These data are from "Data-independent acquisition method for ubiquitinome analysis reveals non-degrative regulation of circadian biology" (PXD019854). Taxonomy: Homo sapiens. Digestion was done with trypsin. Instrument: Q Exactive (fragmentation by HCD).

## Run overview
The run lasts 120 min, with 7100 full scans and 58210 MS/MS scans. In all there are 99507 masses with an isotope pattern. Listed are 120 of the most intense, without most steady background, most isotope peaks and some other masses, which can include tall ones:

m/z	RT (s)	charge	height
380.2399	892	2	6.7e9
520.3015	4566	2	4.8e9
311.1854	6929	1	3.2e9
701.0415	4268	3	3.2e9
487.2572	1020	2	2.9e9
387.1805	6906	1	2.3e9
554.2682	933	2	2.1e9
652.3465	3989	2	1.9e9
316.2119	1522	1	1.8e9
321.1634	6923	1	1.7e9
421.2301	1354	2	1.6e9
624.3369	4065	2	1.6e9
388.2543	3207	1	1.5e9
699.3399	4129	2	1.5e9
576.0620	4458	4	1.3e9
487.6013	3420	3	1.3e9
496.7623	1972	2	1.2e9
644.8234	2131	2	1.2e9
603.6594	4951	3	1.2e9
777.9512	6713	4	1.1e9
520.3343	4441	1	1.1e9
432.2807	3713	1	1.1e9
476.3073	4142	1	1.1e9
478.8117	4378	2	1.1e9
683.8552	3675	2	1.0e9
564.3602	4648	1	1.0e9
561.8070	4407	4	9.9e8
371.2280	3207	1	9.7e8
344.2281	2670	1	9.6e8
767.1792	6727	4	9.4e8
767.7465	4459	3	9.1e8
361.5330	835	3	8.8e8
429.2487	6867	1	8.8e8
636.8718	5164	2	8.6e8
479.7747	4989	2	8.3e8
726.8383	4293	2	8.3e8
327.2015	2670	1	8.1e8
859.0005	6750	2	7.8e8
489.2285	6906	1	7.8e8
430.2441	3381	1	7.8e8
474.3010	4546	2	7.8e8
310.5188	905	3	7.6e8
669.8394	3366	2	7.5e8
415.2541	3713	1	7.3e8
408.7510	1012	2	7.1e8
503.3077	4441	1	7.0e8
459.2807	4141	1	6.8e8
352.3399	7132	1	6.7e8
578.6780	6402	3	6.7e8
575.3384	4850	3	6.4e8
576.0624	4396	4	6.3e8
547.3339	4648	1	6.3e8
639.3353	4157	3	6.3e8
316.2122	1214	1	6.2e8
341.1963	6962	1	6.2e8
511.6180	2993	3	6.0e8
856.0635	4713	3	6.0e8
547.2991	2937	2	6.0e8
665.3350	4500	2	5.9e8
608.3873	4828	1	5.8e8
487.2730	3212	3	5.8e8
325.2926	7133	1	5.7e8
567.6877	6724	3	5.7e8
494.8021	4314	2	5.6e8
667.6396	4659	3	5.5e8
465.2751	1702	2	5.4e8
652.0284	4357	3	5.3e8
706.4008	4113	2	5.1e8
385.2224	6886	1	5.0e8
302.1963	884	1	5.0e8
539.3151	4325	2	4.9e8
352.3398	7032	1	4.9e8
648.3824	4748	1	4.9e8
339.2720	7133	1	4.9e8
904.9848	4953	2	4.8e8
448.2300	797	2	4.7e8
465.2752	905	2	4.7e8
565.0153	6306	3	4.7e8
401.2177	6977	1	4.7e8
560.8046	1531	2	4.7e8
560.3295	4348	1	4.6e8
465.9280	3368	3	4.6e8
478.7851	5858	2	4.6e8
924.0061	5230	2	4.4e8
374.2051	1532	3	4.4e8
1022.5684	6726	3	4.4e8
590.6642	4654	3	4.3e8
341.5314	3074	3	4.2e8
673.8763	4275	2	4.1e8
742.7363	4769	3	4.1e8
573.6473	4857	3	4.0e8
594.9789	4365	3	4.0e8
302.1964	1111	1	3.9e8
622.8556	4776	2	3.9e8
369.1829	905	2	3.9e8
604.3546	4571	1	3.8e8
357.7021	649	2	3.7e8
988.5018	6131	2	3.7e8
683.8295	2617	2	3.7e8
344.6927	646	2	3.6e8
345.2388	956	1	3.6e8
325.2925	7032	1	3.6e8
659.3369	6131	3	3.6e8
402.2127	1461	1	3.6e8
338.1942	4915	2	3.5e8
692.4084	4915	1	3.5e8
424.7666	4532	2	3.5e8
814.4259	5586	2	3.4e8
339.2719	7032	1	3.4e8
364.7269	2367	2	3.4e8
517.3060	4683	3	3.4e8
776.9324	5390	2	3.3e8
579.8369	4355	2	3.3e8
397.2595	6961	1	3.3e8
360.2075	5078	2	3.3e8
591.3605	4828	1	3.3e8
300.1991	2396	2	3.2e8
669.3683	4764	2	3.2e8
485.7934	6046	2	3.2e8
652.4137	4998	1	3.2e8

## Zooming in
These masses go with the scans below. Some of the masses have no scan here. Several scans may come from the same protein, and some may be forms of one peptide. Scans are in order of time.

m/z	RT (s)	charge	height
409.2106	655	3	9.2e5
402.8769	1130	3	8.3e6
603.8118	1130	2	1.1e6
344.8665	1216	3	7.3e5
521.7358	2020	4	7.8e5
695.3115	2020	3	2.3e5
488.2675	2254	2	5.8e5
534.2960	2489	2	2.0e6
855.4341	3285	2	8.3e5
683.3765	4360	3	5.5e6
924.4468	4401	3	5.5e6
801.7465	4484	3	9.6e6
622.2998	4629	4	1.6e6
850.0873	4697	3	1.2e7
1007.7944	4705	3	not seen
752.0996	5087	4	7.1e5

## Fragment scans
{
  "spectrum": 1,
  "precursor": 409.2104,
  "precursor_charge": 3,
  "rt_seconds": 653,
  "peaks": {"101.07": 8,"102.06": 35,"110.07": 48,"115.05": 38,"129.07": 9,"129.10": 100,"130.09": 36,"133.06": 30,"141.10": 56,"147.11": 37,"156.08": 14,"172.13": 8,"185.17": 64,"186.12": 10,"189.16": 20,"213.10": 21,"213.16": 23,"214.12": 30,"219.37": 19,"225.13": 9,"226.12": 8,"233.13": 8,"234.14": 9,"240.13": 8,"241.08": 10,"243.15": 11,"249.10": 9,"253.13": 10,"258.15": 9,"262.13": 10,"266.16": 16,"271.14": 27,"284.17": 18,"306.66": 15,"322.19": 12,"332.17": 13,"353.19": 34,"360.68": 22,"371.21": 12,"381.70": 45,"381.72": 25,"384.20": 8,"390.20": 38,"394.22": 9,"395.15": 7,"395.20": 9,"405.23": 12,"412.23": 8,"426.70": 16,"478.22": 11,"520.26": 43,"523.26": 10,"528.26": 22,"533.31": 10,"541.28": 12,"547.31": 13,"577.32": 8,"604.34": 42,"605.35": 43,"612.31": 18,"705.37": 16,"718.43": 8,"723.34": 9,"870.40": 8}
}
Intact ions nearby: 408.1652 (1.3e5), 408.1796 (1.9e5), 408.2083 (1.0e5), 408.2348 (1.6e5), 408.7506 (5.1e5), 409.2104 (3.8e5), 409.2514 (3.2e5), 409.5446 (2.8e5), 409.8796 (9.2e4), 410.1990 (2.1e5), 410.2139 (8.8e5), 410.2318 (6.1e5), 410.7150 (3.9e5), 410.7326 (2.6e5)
Ion assignments:
147.11 y1
284.17 y2
412.23 y3
541.28 y4
271.14 y4++
612.31 y5
306.66 y5++
870.40 y7
129.10 y1-H2O
130.09 y1-NH3
266.16 y2-H2O
394.22 y3-H2O
395.20 y3-NH3
523.26 y4-H2O
262.13 y4-H2O++
723.34 y6-H2O
426.70 y7-H2O++
234.14 b3-H2O++
101.07 Q immonium
102.06 E immonium
110.07 H immonium
Potential peptides:
#1 LK[+114.0429]EEAEQHK [0.95]
Source protein: NF-kappa-B essential modulator (IKBKG, Q9Y6K9)

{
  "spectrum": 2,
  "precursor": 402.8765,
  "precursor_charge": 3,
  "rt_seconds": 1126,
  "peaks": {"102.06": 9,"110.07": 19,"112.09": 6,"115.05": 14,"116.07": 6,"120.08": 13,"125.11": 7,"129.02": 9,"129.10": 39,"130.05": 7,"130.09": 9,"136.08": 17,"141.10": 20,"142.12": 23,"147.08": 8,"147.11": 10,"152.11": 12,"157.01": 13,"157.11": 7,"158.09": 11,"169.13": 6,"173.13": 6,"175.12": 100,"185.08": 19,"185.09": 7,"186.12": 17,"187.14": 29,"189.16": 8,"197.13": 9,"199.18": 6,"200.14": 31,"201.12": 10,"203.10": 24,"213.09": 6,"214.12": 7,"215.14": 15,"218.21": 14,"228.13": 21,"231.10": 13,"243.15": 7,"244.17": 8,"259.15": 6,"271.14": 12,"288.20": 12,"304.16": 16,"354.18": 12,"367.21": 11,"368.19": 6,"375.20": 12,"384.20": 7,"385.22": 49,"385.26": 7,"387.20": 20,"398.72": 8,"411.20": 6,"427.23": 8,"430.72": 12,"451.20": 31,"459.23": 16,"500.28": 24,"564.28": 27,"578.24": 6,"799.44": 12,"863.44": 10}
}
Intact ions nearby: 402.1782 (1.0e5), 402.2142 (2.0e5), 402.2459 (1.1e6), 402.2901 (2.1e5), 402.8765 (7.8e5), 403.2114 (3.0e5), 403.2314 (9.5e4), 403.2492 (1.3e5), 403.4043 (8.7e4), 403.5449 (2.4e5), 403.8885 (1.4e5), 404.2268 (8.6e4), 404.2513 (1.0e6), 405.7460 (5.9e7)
Ion assignments:
175.12 y1
304.16 y2
451.20 y3
564.28 y4
863.44 y6
215.14 b2
157.11 y1-H2O
158.09 y1-NH3
387.20 y3-CH4SO
500.28 y4-CH4SO
799.44 y6-CH4SO
197.13 b2-H2O
187.14 a2
102.06 E immonium
112.09 R-NH3 immonium
Potential peptides:
#1 LTEGK[+114.0429]IM[+15.9949]ER [0.99]
Source protein: 1-phosphatidylinositol 4,5-bisphosphate phosphodiesterase gamma-1 (PLCG1, P19174)

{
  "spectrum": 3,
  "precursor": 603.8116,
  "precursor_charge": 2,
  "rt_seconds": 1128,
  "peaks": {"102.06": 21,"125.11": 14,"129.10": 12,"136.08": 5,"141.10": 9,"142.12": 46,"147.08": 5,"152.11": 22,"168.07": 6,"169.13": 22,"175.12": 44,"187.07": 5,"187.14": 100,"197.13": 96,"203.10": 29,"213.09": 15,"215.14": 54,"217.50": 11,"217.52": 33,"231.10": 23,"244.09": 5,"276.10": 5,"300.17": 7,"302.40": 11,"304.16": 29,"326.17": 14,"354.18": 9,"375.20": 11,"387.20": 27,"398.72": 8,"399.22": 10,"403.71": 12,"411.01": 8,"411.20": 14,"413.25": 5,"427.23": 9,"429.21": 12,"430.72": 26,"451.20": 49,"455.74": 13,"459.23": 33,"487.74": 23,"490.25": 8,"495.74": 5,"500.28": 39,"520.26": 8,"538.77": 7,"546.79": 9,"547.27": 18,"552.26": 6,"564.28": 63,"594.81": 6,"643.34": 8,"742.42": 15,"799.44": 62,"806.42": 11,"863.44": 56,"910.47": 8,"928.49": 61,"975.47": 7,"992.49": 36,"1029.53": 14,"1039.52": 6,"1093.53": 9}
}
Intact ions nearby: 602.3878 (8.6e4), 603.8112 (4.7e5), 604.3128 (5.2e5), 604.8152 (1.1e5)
The same neutral mass as scan 2, at another charge and at about the same time. The peaks in common include scan 2's b2, y1, y2, y3, y4 and y6.
Ion assignments:
175.12 y1
304.16 y2
451.20 y3
564.28 y4
806.42 y5
403.71 y5++
863.44 y6
992.49 y7
1093.53 y8
547.27 y8++
215.14 b2
643.34 b5
387.20 y3-CH4SO
500.28 y4-CH4SO
742.42 y5-CH4SO
799.44 y6-CH4SO
928.49 y7-CH4SO
487.74 y7-H2O++
1029.53 y8-CH4SO
197.13 b2-H2O
326.17 b3-H2O
187.14 a2
594.81 prec-H2O++
187.07 int(EG)
203.10 int(TE-CO)
213.09 int(TE-H2O)
231.10 int(TE)
300.17 int(GK[+114.0429])
411.20 int(EGK[+114.0429]-H2O)
413.25 int(GK[+114.0429]I)
429.21 int(EGK[+114.0429])
102.06 E immonium
Potential peptides:
#1 LTEGK[+114.0429]IM[+15.9949]ER [0.99]
Source protein: 1-phosphatidylinositol 4,5-bisphosphate phosphodiesterase gamma-1 (PLCG1, P19174)

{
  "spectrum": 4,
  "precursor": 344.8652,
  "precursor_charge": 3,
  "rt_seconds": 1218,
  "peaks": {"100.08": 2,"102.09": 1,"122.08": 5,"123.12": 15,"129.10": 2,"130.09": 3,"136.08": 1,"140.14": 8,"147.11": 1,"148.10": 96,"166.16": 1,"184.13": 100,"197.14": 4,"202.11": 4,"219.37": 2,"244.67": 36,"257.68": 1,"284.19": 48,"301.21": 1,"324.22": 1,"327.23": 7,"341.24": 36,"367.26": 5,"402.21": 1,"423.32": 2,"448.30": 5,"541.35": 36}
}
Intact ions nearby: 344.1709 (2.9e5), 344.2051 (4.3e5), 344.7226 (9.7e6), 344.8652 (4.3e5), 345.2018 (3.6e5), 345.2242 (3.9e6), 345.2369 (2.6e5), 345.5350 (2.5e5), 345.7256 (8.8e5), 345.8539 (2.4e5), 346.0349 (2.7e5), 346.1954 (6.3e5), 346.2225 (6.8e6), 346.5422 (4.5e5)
Ion assignments: no assignments
Potential peptides:
#1 GKAVVLM[+15.9949]GK[+114.0429] [0.50]
#2 GK[+114.0429]AVVLM[+15.9949]GK [0.10]
Too few site-determining ions to place the modification firmly.
Source protein: Large ribosomal subunit protein uL10 (RPLP0, P05388), if the peptide is right

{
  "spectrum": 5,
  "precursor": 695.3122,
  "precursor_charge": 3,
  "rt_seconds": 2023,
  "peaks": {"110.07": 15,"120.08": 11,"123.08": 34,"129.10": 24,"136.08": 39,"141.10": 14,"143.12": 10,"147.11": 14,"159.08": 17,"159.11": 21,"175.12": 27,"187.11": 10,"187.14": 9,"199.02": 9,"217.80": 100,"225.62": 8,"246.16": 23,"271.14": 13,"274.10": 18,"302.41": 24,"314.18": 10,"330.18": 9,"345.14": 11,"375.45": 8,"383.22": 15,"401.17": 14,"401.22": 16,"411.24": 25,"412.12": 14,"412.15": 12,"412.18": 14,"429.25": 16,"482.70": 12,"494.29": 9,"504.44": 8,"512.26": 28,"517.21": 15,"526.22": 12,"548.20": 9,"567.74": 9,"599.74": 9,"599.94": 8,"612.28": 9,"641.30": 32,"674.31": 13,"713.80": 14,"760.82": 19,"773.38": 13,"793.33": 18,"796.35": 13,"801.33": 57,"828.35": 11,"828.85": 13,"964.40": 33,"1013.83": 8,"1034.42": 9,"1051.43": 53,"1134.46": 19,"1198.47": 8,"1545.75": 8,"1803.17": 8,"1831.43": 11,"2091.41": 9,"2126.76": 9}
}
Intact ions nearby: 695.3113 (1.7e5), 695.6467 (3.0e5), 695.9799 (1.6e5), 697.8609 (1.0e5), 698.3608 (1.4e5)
Ion assignments:
175.12 y1
246.16 y2
383.22 y3
512.26 y4
641.30 y5
801.33 y6
401.17 y6++
964.40 y7
482.70 y7++
1051.43 y8
526.22 y8++
1198.47 y9
599.74 y9++
713.80 y11++
828.35 y14++
187.11 b2
429.25 b3
773.38 b7
517.21 y8-H2O++
1134.46 y9-CH4SO
567.74 y9-CH4SO++
796.35 y14-CH4SO++
411.24 b3-H2O
159.11 a2
159.08 int(AS)
274.10 int(SAD)
314.18 int(K[+114.0429]A)
330.18 int(SK[+114.0429])
345.14 int(ASAD)
401.22 int(SK[+114.0429]A)
110.07 H immonium
136.08 Y immonium
828.85 y14++ 13C
Potential peptides:
#1 VSK[+114.0429]ASADLM[+15.9949]SYC[+57.0215]EEHAR [0.99]
Source protein: Guanine nucleotide-binding protein G(I)/G(S)/G(O) subunit gamma-12 (GNG12, Q9UBI6)

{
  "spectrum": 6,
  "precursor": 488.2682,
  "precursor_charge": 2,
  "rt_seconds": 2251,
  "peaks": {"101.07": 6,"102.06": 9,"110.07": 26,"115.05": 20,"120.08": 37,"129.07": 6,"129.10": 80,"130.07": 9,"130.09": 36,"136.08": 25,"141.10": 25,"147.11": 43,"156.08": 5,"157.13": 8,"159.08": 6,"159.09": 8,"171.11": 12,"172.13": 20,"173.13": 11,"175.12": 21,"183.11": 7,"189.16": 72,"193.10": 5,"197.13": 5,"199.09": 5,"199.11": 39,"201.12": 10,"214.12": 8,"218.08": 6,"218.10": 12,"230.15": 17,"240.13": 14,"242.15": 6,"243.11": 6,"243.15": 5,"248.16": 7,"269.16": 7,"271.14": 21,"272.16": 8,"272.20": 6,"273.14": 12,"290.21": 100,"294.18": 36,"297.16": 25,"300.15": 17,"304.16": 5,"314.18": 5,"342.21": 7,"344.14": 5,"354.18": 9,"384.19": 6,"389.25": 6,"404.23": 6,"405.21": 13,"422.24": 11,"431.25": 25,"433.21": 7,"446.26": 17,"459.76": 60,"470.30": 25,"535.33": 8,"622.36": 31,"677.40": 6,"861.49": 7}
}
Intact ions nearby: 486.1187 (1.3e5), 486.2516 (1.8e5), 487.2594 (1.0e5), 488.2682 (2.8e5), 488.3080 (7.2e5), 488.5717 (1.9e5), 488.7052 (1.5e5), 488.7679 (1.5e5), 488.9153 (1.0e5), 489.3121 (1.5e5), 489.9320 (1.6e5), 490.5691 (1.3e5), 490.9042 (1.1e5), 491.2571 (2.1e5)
Ion assignments:
147.11 y1
294.18 y2
422.24 y3
535.33 y4
622.36 y5
354.18 b2
129.10 y1-H2O
130.09 y1-NH3
404.23 y3-H2O
405.21 y3-NH3
101.07 Q immonium
120.08 F immonium
Potential peptides:
#1 [-17.0265]-QK[+114.0429]SLQFK [0.99]
Source protein: Proline-serine-threonine phosphatase-interacting protein 2 (PSTPIP2, Q9H939)

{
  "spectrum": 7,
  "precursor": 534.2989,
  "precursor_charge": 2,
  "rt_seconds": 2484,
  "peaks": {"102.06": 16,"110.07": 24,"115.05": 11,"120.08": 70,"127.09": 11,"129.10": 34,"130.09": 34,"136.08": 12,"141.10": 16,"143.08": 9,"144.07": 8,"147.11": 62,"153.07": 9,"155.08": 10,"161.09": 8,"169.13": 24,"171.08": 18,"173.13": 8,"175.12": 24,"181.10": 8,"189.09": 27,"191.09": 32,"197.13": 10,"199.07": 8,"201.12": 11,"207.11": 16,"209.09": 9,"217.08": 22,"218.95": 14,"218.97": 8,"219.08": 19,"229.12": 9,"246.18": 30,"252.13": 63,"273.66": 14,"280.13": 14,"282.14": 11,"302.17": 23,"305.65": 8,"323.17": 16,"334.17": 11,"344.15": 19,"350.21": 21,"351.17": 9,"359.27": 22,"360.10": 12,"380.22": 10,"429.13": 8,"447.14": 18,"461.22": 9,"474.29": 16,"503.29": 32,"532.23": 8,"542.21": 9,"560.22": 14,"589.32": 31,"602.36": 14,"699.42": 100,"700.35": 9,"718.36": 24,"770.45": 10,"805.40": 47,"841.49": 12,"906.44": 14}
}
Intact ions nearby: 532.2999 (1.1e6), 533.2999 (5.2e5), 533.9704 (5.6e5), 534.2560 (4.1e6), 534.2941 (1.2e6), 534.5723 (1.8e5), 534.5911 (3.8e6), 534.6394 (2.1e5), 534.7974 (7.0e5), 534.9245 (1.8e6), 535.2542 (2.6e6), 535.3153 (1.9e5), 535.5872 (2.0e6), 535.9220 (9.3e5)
Ion assignments:
175.12 y1
503.29 y4
602.36 y5
699.42 y6
350.21 y6++
770.45 y7
841.49 y8
209.09 b2-H2O
280.13 b3-H2O
351.17 b4-H2O
102.06 a1
Potential peptides:
#1 EPAAPVSIQR [0.95]
Source protein: LIM and SH3 domain protein 1 (LASP1, Q14847)

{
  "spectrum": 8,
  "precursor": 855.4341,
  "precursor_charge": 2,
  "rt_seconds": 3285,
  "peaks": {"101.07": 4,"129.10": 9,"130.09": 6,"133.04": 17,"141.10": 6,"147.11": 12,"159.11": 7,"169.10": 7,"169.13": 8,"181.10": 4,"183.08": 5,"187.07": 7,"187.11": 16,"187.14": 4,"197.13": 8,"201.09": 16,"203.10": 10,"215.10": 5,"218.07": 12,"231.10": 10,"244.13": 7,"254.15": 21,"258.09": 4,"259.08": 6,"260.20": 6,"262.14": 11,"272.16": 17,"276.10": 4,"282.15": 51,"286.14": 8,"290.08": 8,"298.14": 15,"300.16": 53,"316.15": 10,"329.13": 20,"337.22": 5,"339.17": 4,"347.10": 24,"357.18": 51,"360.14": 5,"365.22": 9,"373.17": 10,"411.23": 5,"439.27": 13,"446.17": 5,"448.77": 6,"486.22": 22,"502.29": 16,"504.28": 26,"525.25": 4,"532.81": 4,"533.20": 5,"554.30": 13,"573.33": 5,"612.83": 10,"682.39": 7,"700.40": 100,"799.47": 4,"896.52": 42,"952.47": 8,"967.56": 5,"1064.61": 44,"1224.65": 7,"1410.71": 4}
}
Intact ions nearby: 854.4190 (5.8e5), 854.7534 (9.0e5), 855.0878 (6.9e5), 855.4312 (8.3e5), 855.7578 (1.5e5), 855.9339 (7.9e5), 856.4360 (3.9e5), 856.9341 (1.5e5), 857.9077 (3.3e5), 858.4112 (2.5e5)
Ion assignments:
147.11 y1
262.14 y2
504.28 y3
700.40 y5
799.47 y6
896.52 y7
448.77 y7++
967.56 y8
1064.61 y9
532.81 y9++
1224.65 y10
612.83 y10++
1410.71 y12
201.09 b2
300.16 b3
357.18 b4
486.22 b5
129.10 y1-H2O
130.09 y1-NH3
244.13 y2-H2O
682.39 y5-H2O
183.08 b2-H2O
282.15 b3-H2O
339.17 b4-H2O
272.16 a3
141.10 int(PA-CO)
159.11 int(SV-CO)
169.10 int(PA)
169.13 int(PV-CO)
187.07 int(GE)
187.11 int(SV)
197.13 int(PV)
258.09 int(C[+57.0215]P)
286.14 int(VGE)
290.08 int(EC[+57.0215])
329.13 int(C[+57.0215]PA)
347.10 int(GEC[+57.0215])
365.22 int(PAPV)
373.17 int(SVGE)
439.27 int(PVK[+114.0429])
446.17 int(VGEC[+57.0215])
554.30 int(PVK[+114.0429]D)
133.04 C(cam) immonium
Potential peptides:
#1 [+42.0106]-ASVGEC[+57.0215]PAPVPVK[+114.0429]DK [0.99]
Source protein: ATP synthase F(0) complex subunit f, mitochondrial (ATP5MF, P56134)

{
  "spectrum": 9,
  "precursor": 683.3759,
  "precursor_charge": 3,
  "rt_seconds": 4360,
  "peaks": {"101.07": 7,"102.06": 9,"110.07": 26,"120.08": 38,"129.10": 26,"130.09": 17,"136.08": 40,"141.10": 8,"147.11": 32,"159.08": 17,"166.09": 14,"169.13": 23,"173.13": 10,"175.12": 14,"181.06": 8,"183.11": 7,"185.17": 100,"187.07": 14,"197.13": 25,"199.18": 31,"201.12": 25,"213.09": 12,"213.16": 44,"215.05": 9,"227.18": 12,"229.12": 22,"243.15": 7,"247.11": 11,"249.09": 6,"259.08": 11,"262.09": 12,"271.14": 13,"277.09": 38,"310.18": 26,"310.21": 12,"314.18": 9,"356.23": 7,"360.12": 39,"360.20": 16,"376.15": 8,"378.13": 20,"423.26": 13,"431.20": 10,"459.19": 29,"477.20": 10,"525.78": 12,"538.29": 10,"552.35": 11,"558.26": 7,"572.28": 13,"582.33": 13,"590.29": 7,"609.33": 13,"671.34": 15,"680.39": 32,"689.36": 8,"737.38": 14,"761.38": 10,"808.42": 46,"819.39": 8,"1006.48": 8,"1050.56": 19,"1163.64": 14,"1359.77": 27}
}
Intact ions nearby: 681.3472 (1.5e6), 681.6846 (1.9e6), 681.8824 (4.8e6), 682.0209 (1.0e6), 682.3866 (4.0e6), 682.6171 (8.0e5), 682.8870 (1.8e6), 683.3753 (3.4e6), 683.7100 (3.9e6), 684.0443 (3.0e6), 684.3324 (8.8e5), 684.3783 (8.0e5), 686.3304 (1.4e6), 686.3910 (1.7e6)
Ion assignments:
147.11 y1
310.18 y2
423.26 y3
538.29 y4
609.33 y5
737.38 y6
808.42 y7
1050.56 y8
525.78 y8++
1163.64 y9
582.33 y9++
1359.77 y11
680.39 y11++
213.16 b2
360.20 b3
590.29 b5
689.36 b6
129.10 y1-H2O
130.09 y1-NH3
572.28 b5-H2O
671.34 b6-H2O
185.17 a2
159.08 int(AD-CO)
169.13 int(VP-CO)
173.13 int(TV-CO)
183.11 int(TV-H2O)
187.07 int(AD)
197.13 int(VP)
201.12 int(TV)
229.12 int(DI)
247.11 int(VM[+15.9949])
249.09 int(M[+15.9949]E-CO)
259.08 int(M[+15.9949]E-H2O)
271.14 int(AQA)
277.09 int(M[+15.9949]E)
310.21 int(PVL)
314.18 int(K[+114.0429]A)
356.23 int(LK[+114.0429])
360.12 int(M[+15.9949]ET-H2O)
376.15 int(VM[+15.9949]E)
378.13 int(M[+15.9949]ET)
477.20 int(VM[+15.9949]ET)
552.35 int(PVLK[+114.0429])
101.07 Q immonium
102.06 E immonium
136.08 Y immonium
Potential peptides:
#1 IVM[+15.9949]ETVPVLK[+114.0429]AQADIYK [0.99]
Source protein: NF-kappa-B essential modulator (IKBKG, Q9Y6K9)

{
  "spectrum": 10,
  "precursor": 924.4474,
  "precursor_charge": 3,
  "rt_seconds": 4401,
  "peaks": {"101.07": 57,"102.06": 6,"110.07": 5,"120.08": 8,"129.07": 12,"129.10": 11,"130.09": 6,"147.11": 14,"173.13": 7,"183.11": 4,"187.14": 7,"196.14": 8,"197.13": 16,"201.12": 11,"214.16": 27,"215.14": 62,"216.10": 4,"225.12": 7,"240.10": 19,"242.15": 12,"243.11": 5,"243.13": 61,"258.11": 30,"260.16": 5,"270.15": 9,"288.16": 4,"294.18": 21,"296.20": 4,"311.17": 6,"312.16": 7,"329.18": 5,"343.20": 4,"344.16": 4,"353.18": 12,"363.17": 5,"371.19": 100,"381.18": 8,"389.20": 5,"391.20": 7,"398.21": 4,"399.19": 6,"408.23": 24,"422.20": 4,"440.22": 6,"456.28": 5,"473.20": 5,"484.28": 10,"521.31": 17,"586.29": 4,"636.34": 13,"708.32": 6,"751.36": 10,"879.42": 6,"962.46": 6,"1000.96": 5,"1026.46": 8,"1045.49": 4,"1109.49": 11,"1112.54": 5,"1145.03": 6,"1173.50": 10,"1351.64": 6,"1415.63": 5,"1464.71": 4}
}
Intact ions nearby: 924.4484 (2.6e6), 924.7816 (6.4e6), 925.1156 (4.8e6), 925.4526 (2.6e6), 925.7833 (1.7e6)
Ion assignments:
147.11 y1
294.18 y2
408.23 y3
521.31 y4
636.34 y5
751.36 y6
879.42 y7
440.22 y7++
1026.46 y8
1173.50 y9
1415.63 y10
708.32 y10++
1000.96 y15++
243.13 b2
371.19 b3
484.28 b4
129.10 y1-H2O
130.09 y1-NH3
391.20 y3-NH3
962.46 y8-CH4SO
1109.49 y9-CH4SO
1351.64 y10-CH4SO
225.12 b2-H2O
353.18 b3-H2O
215.14 a2
343.20 a3
456.28 a4
173.13 int(IS-CO)
183.11 int(IS-H2O)
201.12 int(IS)
214.16 int(QI-CO)
216.10 int(TN)
240.10 int(EQ-H2O)
242.15 int(QI)
243.11 int(NQ)
258.11 int(EQ)
270.15 int(ISS-H2O)
288.16 int(ISS)
311.17 int(QIS-H2O)
329.18 int(QIS)
344.16 int(TNQ)
389.20 int(SSIT)
473.20 int(TNQE)
101.07 Q immonium
102.06 E immonium
120.08 F immonium
Potential peptides:
#1 IEQISSITNQELK[+114.0429]M[+15.9949]M[+15.9949]QDDLNFK [0.99]
Source protein: Intraflagellar transport protein 74 homolog (IFT74, Q96LB3)

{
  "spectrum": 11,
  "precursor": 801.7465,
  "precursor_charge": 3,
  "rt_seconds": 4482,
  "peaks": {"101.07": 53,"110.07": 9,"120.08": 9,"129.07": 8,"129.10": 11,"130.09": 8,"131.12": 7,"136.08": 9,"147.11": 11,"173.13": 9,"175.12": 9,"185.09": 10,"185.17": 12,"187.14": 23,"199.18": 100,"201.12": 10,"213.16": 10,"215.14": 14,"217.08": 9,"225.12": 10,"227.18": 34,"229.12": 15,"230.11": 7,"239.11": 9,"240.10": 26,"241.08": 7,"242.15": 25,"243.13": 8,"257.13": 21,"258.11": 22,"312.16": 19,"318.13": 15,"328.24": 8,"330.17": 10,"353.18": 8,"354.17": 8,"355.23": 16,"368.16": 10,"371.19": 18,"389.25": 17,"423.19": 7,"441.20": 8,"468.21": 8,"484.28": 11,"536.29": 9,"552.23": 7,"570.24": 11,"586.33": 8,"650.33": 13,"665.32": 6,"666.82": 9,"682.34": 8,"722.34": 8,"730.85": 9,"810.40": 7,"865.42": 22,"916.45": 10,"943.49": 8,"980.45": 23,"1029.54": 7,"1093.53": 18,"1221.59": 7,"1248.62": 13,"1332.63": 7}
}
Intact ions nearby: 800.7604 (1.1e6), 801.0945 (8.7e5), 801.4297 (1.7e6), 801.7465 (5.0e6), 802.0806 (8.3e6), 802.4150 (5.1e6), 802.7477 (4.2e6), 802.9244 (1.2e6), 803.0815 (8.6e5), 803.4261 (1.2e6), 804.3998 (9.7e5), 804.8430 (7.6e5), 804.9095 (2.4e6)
Ion assignments:
147.11 y1
389.25 y2
536.29 y3
650.33 y4
865.42 y6
980.45 y7
1093.53 y8
1221.59 y9
227.18 b2
355.23 b3
484.28 b4
129.10 y1-H2O
130.09 y1-NH3
586.33 y4-CH4SO
916.45 y7-CH4SO
1029.54 y8-CH4SO
1332.63 y10-NH3
666.82 y10-NH3++
730.85 y11-NH3++
199.18 a2
312.16 int(LDT-H2O)
330.17 int(LDT)
353.18 int(LQE-H2O)
371.19 int(LQE)
101.07 Q immonium
Potential peptides:
#1 LLQELDTLQQQLDSQNM[+15.9949]K[+114.0429]K [0.99]
Source protein: Intraflagellar transport protein 74 homolog (IFT74, Q96LB3)

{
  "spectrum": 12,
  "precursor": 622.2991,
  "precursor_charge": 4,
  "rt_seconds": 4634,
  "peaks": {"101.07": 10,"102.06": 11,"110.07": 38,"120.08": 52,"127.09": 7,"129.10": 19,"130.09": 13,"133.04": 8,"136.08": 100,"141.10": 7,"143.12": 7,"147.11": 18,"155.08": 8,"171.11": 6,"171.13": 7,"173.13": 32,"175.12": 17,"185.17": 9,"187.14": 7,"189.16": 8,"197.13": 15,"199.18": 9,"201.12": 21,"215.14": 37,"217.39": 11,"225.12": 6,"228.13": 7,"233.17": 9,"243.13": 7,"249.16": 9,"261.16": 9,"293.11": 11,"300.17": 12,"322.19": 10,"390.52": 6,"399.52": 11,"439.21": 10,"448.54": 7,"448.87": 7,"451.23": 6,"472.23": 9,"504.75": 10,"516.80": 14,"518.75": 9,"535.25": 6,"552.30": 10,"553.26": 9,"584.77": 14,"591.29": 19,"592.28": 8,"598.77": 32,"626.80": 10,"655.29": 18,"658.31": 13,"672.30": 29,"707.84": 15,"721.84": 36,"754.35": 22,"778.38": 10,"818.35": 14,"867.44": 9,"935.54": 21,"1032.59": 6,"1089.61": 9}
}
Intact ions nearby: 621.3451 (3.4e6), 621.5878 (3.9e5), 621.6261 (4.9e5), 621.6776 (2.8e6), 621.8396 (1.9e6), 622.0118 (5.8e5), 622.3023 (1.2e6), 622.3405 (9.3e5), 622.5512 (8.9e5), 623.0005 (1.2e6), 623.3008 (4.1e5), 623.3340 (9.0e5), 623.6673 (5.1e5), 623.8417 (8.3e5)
Ion assignments:
175.12 y1
322.19 y2
451.23 y3
655.29 y5
818.35 y6
518.75 b9++
598.77 b10++
399.52 b10+++
672.30 b11++
448.54 b11+++
721.84 b12++
778.38 b13++
591.29 y5-CH4SO
754.35 y6-CH4SO
867.44 y7-CH4SO
141.10 a2
101.07 Q immonium
102.06 E immonium
110.07 H immonium
120.08 F immonium
133.04 C(cam) immonium
136.08 Y immonium
448.87 b11+++ 13C
Potential peptides:
#1 PAFRPDQSHC[+57.0215]FVILYGM[+15.9949]EFR [0.99]
Source protein: 1-phosphatidylinositol 4,5-bisphosphate phosphodiesterase gamma-1 (PLCG1, P19174)

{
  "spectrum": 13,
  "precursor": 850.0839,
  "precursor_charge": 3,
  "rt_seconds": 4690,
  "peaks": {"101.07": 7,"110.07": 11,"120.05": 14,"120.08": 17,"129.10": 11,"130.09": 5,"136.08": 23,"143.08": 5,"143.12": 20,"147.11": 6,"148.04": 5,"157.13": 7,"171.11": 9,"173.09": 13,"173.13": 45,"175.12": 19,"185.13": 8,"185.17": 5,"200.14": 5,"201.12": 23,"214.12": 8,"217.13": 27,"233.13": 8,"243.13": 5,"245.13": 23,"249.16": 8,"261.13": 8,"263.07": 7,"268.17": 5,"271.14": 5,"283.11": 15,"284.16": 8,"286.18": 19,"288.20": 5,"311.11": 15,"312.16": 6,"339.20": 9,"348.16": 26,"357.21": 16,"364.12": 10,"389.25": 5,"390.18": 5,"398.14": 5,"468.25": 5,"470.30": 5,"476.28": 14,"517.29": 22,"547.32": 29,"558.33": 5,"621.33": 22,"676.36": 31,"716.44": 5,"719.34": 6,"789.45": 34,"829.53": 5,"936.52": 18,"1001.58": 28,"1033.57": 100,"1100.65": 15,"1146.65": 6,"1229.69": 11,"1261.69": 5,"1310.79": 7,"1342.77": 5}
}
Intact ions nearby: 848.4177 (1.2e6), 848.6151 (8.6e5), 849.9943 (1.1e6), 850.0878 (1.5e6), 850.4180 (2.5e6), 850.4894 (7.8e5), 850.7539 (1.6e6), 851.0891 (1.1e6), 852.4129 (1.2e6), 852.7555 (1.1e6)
Ion assignments:
175.12 y1
288.20 y2
389.25 y3
476.28 y4
547.32 y5
676.36 y6
789.45 y7
936.52 y8
1033.57 y9
517.29 y9++
1146.65 y10
1261.69 y11
201.12 b2
348.16 b3
284.16 b3-CH4SO
173.13 a2
217.13 int(PF-CO)
233.13 int(LM[+15.9949]-CO)
243.13 int(LE)
245.13 int(PF)
261.13 int(LM[+15.9949])
263.07 int(M[+15.9949]D)
283.11 int(M[+15.9949]Y-CO)
311.11 int(M[+15.9949]Y)
364.12 int(TM[+15.9949]D)
398.14 int(M[+15.9949]YS)
101.07 Q immonium
120.08 F immonium
136.08 Y immonium
Potential peptides:
#1 SLM[+15.9949]YSAQK[+114.0429]TM[+15.9949]DLPFLEASTLR [0.99]
Source protein: 1-phosphatidylinositol 4,5-bisphosphate phosphodiesterase gamma-1 (PLCG1, P19174)

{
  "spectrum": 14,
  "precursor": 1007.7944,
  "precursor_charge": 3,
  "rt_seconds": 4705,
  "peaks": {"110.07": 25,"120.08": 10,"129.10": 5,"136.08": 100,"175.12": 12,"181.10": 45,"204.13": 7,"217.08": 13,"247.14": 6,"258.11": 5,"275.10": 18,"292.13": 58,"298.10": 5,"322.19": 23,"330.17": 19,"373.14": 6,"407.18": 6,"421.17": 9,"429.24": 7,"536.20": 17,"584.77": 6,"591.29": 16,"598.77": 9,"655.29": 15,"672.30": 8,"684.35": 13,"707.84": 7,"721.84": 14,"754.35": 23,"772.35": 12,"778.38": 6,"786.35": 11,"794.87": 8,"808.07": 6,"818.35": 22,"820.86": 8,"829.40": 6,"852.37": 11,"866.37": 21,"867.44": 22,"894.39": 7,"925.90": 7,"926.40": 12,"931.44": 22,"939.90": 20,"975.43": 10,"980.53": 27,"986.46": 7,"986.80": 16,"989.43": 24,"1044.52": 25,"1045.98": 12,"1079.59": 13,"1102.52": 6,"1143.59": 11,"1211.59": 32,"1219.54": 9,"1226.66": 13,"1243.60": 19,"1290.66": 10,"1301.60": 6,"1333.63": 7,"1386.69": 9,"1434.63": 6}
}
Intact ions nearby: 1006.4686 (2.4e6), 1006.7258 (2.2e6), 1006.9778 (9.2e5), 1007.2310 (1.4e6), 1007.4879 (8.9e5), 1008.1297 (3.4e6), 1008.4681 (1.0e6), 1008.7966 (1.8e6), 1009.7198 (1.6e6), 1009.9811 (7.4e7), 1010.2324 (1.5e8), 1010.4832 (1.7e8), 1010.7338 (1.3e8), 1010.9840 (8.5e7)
Compared with scan 12, this peptide measures about 535.19 Da heavier. The peaks in common include scan 12's y1, y2, y5 and y6. Moved by the same mass, divided by the ion's charge: scan 12's b9++ to 786.35 (b13++ here), b10++ to 866.37 (b14++ here), b11++ to 939.90 (b15++ here), b12++ to 989.43 (b16++ here), b13++ to 1045.98 (b17++ here).
Ion assignments:
175.12 y1
322.19 y2
655.29 y5
818.35 y6
931.44 y7
1044.52 y8
1143.59 y9
1290.66 y10
1243.60 y20++
292.13 b2
421.17 b3
536.20 b4
1219.54 b10
1434.63 b12
786.35 b13++
866.37 b14++
939.90 b15++
989.43 b16++
1045.98 b17++
1102.52 b18++
591.29 y5-CH4SO
754.35 y6-CH4SO
867.44 y7-CH4SO
980.53 y8-CH4SO
1079.59 y9-CH4SO
1226.66 y10-CH4SO
1386.69 y11-CH4SO
1211.59 y20-CH4SO++
275.10 b2-NH3
986.46 prec-CH4SO+++
247.14 int(FV)
258.11 int(QE)
298.10 int(HC[+57.0215])
373.14 int(QED)
407.18 int(C[+57.0215]FV)
684.35 int(PAFRPD)
110.07 H immonium
120.08 F immonium
136.08 Y immonium
986.80 prec-CH4SO+++ 13C
Potential peptides:
#1 YQEDPAFRPDQSHC[+57.0215]FVILYGM[+15.9949]EFR [0.99]
Source protein: 1-phosphatidylinositol 4,5-bisphosphate phosphodiesterase gamma-1 (PLCG1, P19174)

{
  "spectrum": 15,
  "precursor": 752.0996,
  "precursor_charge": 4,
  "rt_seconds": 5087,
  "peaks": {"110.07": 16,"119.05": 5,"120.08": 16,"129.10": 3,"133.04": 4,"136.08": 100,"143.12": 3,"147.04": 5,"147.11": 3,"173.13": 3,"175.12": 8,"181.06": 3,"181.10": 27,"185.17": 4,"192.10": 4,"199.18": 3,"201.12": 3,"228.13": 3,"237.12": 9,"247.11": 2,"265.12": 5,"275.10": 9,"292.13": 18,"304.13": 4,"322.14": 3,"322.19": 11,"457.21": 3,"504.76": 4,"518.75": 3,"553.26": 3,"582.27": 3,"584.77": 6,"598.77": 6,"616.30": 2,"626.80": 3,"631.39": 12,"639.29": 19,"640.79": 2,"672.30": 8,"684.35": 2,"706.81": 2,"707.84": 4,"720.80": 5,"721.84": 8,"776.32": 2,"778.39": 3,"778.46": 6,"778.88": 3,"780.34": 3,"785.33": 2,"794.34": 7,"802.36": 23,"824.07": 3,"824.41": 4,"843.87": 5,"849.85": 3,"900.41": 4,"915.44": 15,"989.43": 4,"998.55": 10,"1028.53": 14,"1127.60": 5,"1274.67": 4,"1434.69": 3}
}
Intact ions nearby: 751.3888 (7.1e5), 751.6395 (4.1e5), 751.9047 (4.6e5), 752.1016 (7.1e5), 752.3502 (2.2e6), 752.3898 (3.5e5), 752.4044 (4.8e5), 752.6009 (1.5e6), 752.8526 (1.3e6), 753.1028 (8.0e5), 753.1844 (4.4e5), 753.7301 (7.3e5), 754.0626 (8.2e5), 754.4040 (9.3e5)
Relative to scan 14, this peptide measures about 15.99 Da lighter. Shared peaks include scan 14's b2, b16++, y1 and y2. Moved by the same mass: scan 14's y5 to 639.29, y6 to 802.36, y7 to 915.44, y8 to 1028.53, y9 to 1127.60.
Ion assignments:
175.12 y1
322.19 y2
582.27 y4
639.29 y5
802.36 y6
915.44 y7
1028.53 y8
1127.60 y9
1274.67 y10
1434.69 y11
824.07 y20+++
292.13 b2
989.43 b16++
785.33 y6-NH3
275.10 b2-NH3
684.35 int(PAFRPD)
110.07 H immonium
120.08 F immonium
133.04 C(cam) immonium
136.08 Y immonium
824.41 y20+++ 13C
Potential peptides:
#1 YQEDPAFRPDQSHC[+57.0215]FVILYGMEFR [0.99]
Source protein: 1-phosphatidylinositol 4,5-bisphosphate phosphodiesterase gamma-1 (PLCG1, P19174)

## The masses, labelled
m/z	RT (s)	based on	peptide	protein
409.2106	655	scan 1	LK[+114.0429]EEAEQHK	IKBKG
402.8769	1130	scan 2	LTEGK[+114.0429]IM[+15.9949]ER	PLCG1
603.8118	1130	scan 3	LTEGK[+114.0429]IM[+15.9949]ER	PLCG1
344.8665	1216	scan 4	GKAVVLM[+15.9949]GK[+114.0429] (uncertain)	RPLP0, if the peptide is right
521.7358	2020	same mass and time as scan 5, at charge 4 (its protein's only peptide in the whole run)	VSK[+114.0429]ASADLM[+15.9949]SYC[+57.0215]EEHAR	GNG12 (rests on one peptide)
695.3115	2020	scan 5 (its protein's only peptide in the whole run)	VSK[+114.0429]ASADLM[+15.9949]SYC[+57.0215]EEHAR	GNG12 (rests on one peptide)
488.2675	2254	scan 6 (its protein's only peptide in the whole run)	[-17.0265]-QK[+114.0429]SLQFK	PSTPIP2 (rests on one peptide)
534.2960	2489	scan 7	EPAAPVSIQR	LASP1
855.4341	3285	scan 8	[+42.0106]-ASVGEC[+57.0215]PAPVPVK[+114.0429]DK	ATP5MF
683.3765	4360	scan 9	IVM[+15.9949]ETVPVLK[+114.0429]AQADIYK	IKBKG
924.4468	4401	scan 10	IEQISSITNQELK[+114.0429]M[+15.9949]M[+15.9949]QDDLNFK	IFT74
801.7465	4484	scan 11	LLQELDTLQQQLDSQNM[+15.9949]K[+114.0429]K	IFT74
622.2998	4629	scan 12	PAFRPDQSHC[+57.0215]FVILYGM[+15.9949]EFR	PLCG1
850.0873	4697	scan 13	SLM[+15.9949]YSAQK[+114.0429]TM[+15.9949]DLPFLEASTLR	PLCG1
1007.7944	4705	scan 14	YQEDPAFRPDQSHC[+57.0215]FVILYGM[+15.9949]EFR	PLCG1
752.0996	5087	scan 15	YQEDPAFRPDQSHC[+57.0215]FVILYGMEFR	PLCG1

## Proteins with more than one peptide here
- Scans 1 and 9: 2 peptides of NF-kappa-B essential modulator (IKBKG, Q9Y6K9). These scans cover residues 284-309 of its 419 residues.
- Scans 2, 3, 12, 13, 14 and 15: 4 peptides of 1-phosphatidylinositol 4,5-bisphosphate phosphodiesterase gamma-1 (PLCG1, P19174). These scans cover residues 93-116, 219-239 and 937-945 of its 1290 residues.
- Scans 10 and 11: 2 peptides of Intraflagellar transport protein 74 homolog (IFT74, Q96LB3). These scans cover residues 240-258 and 407-428 of its 600 residues.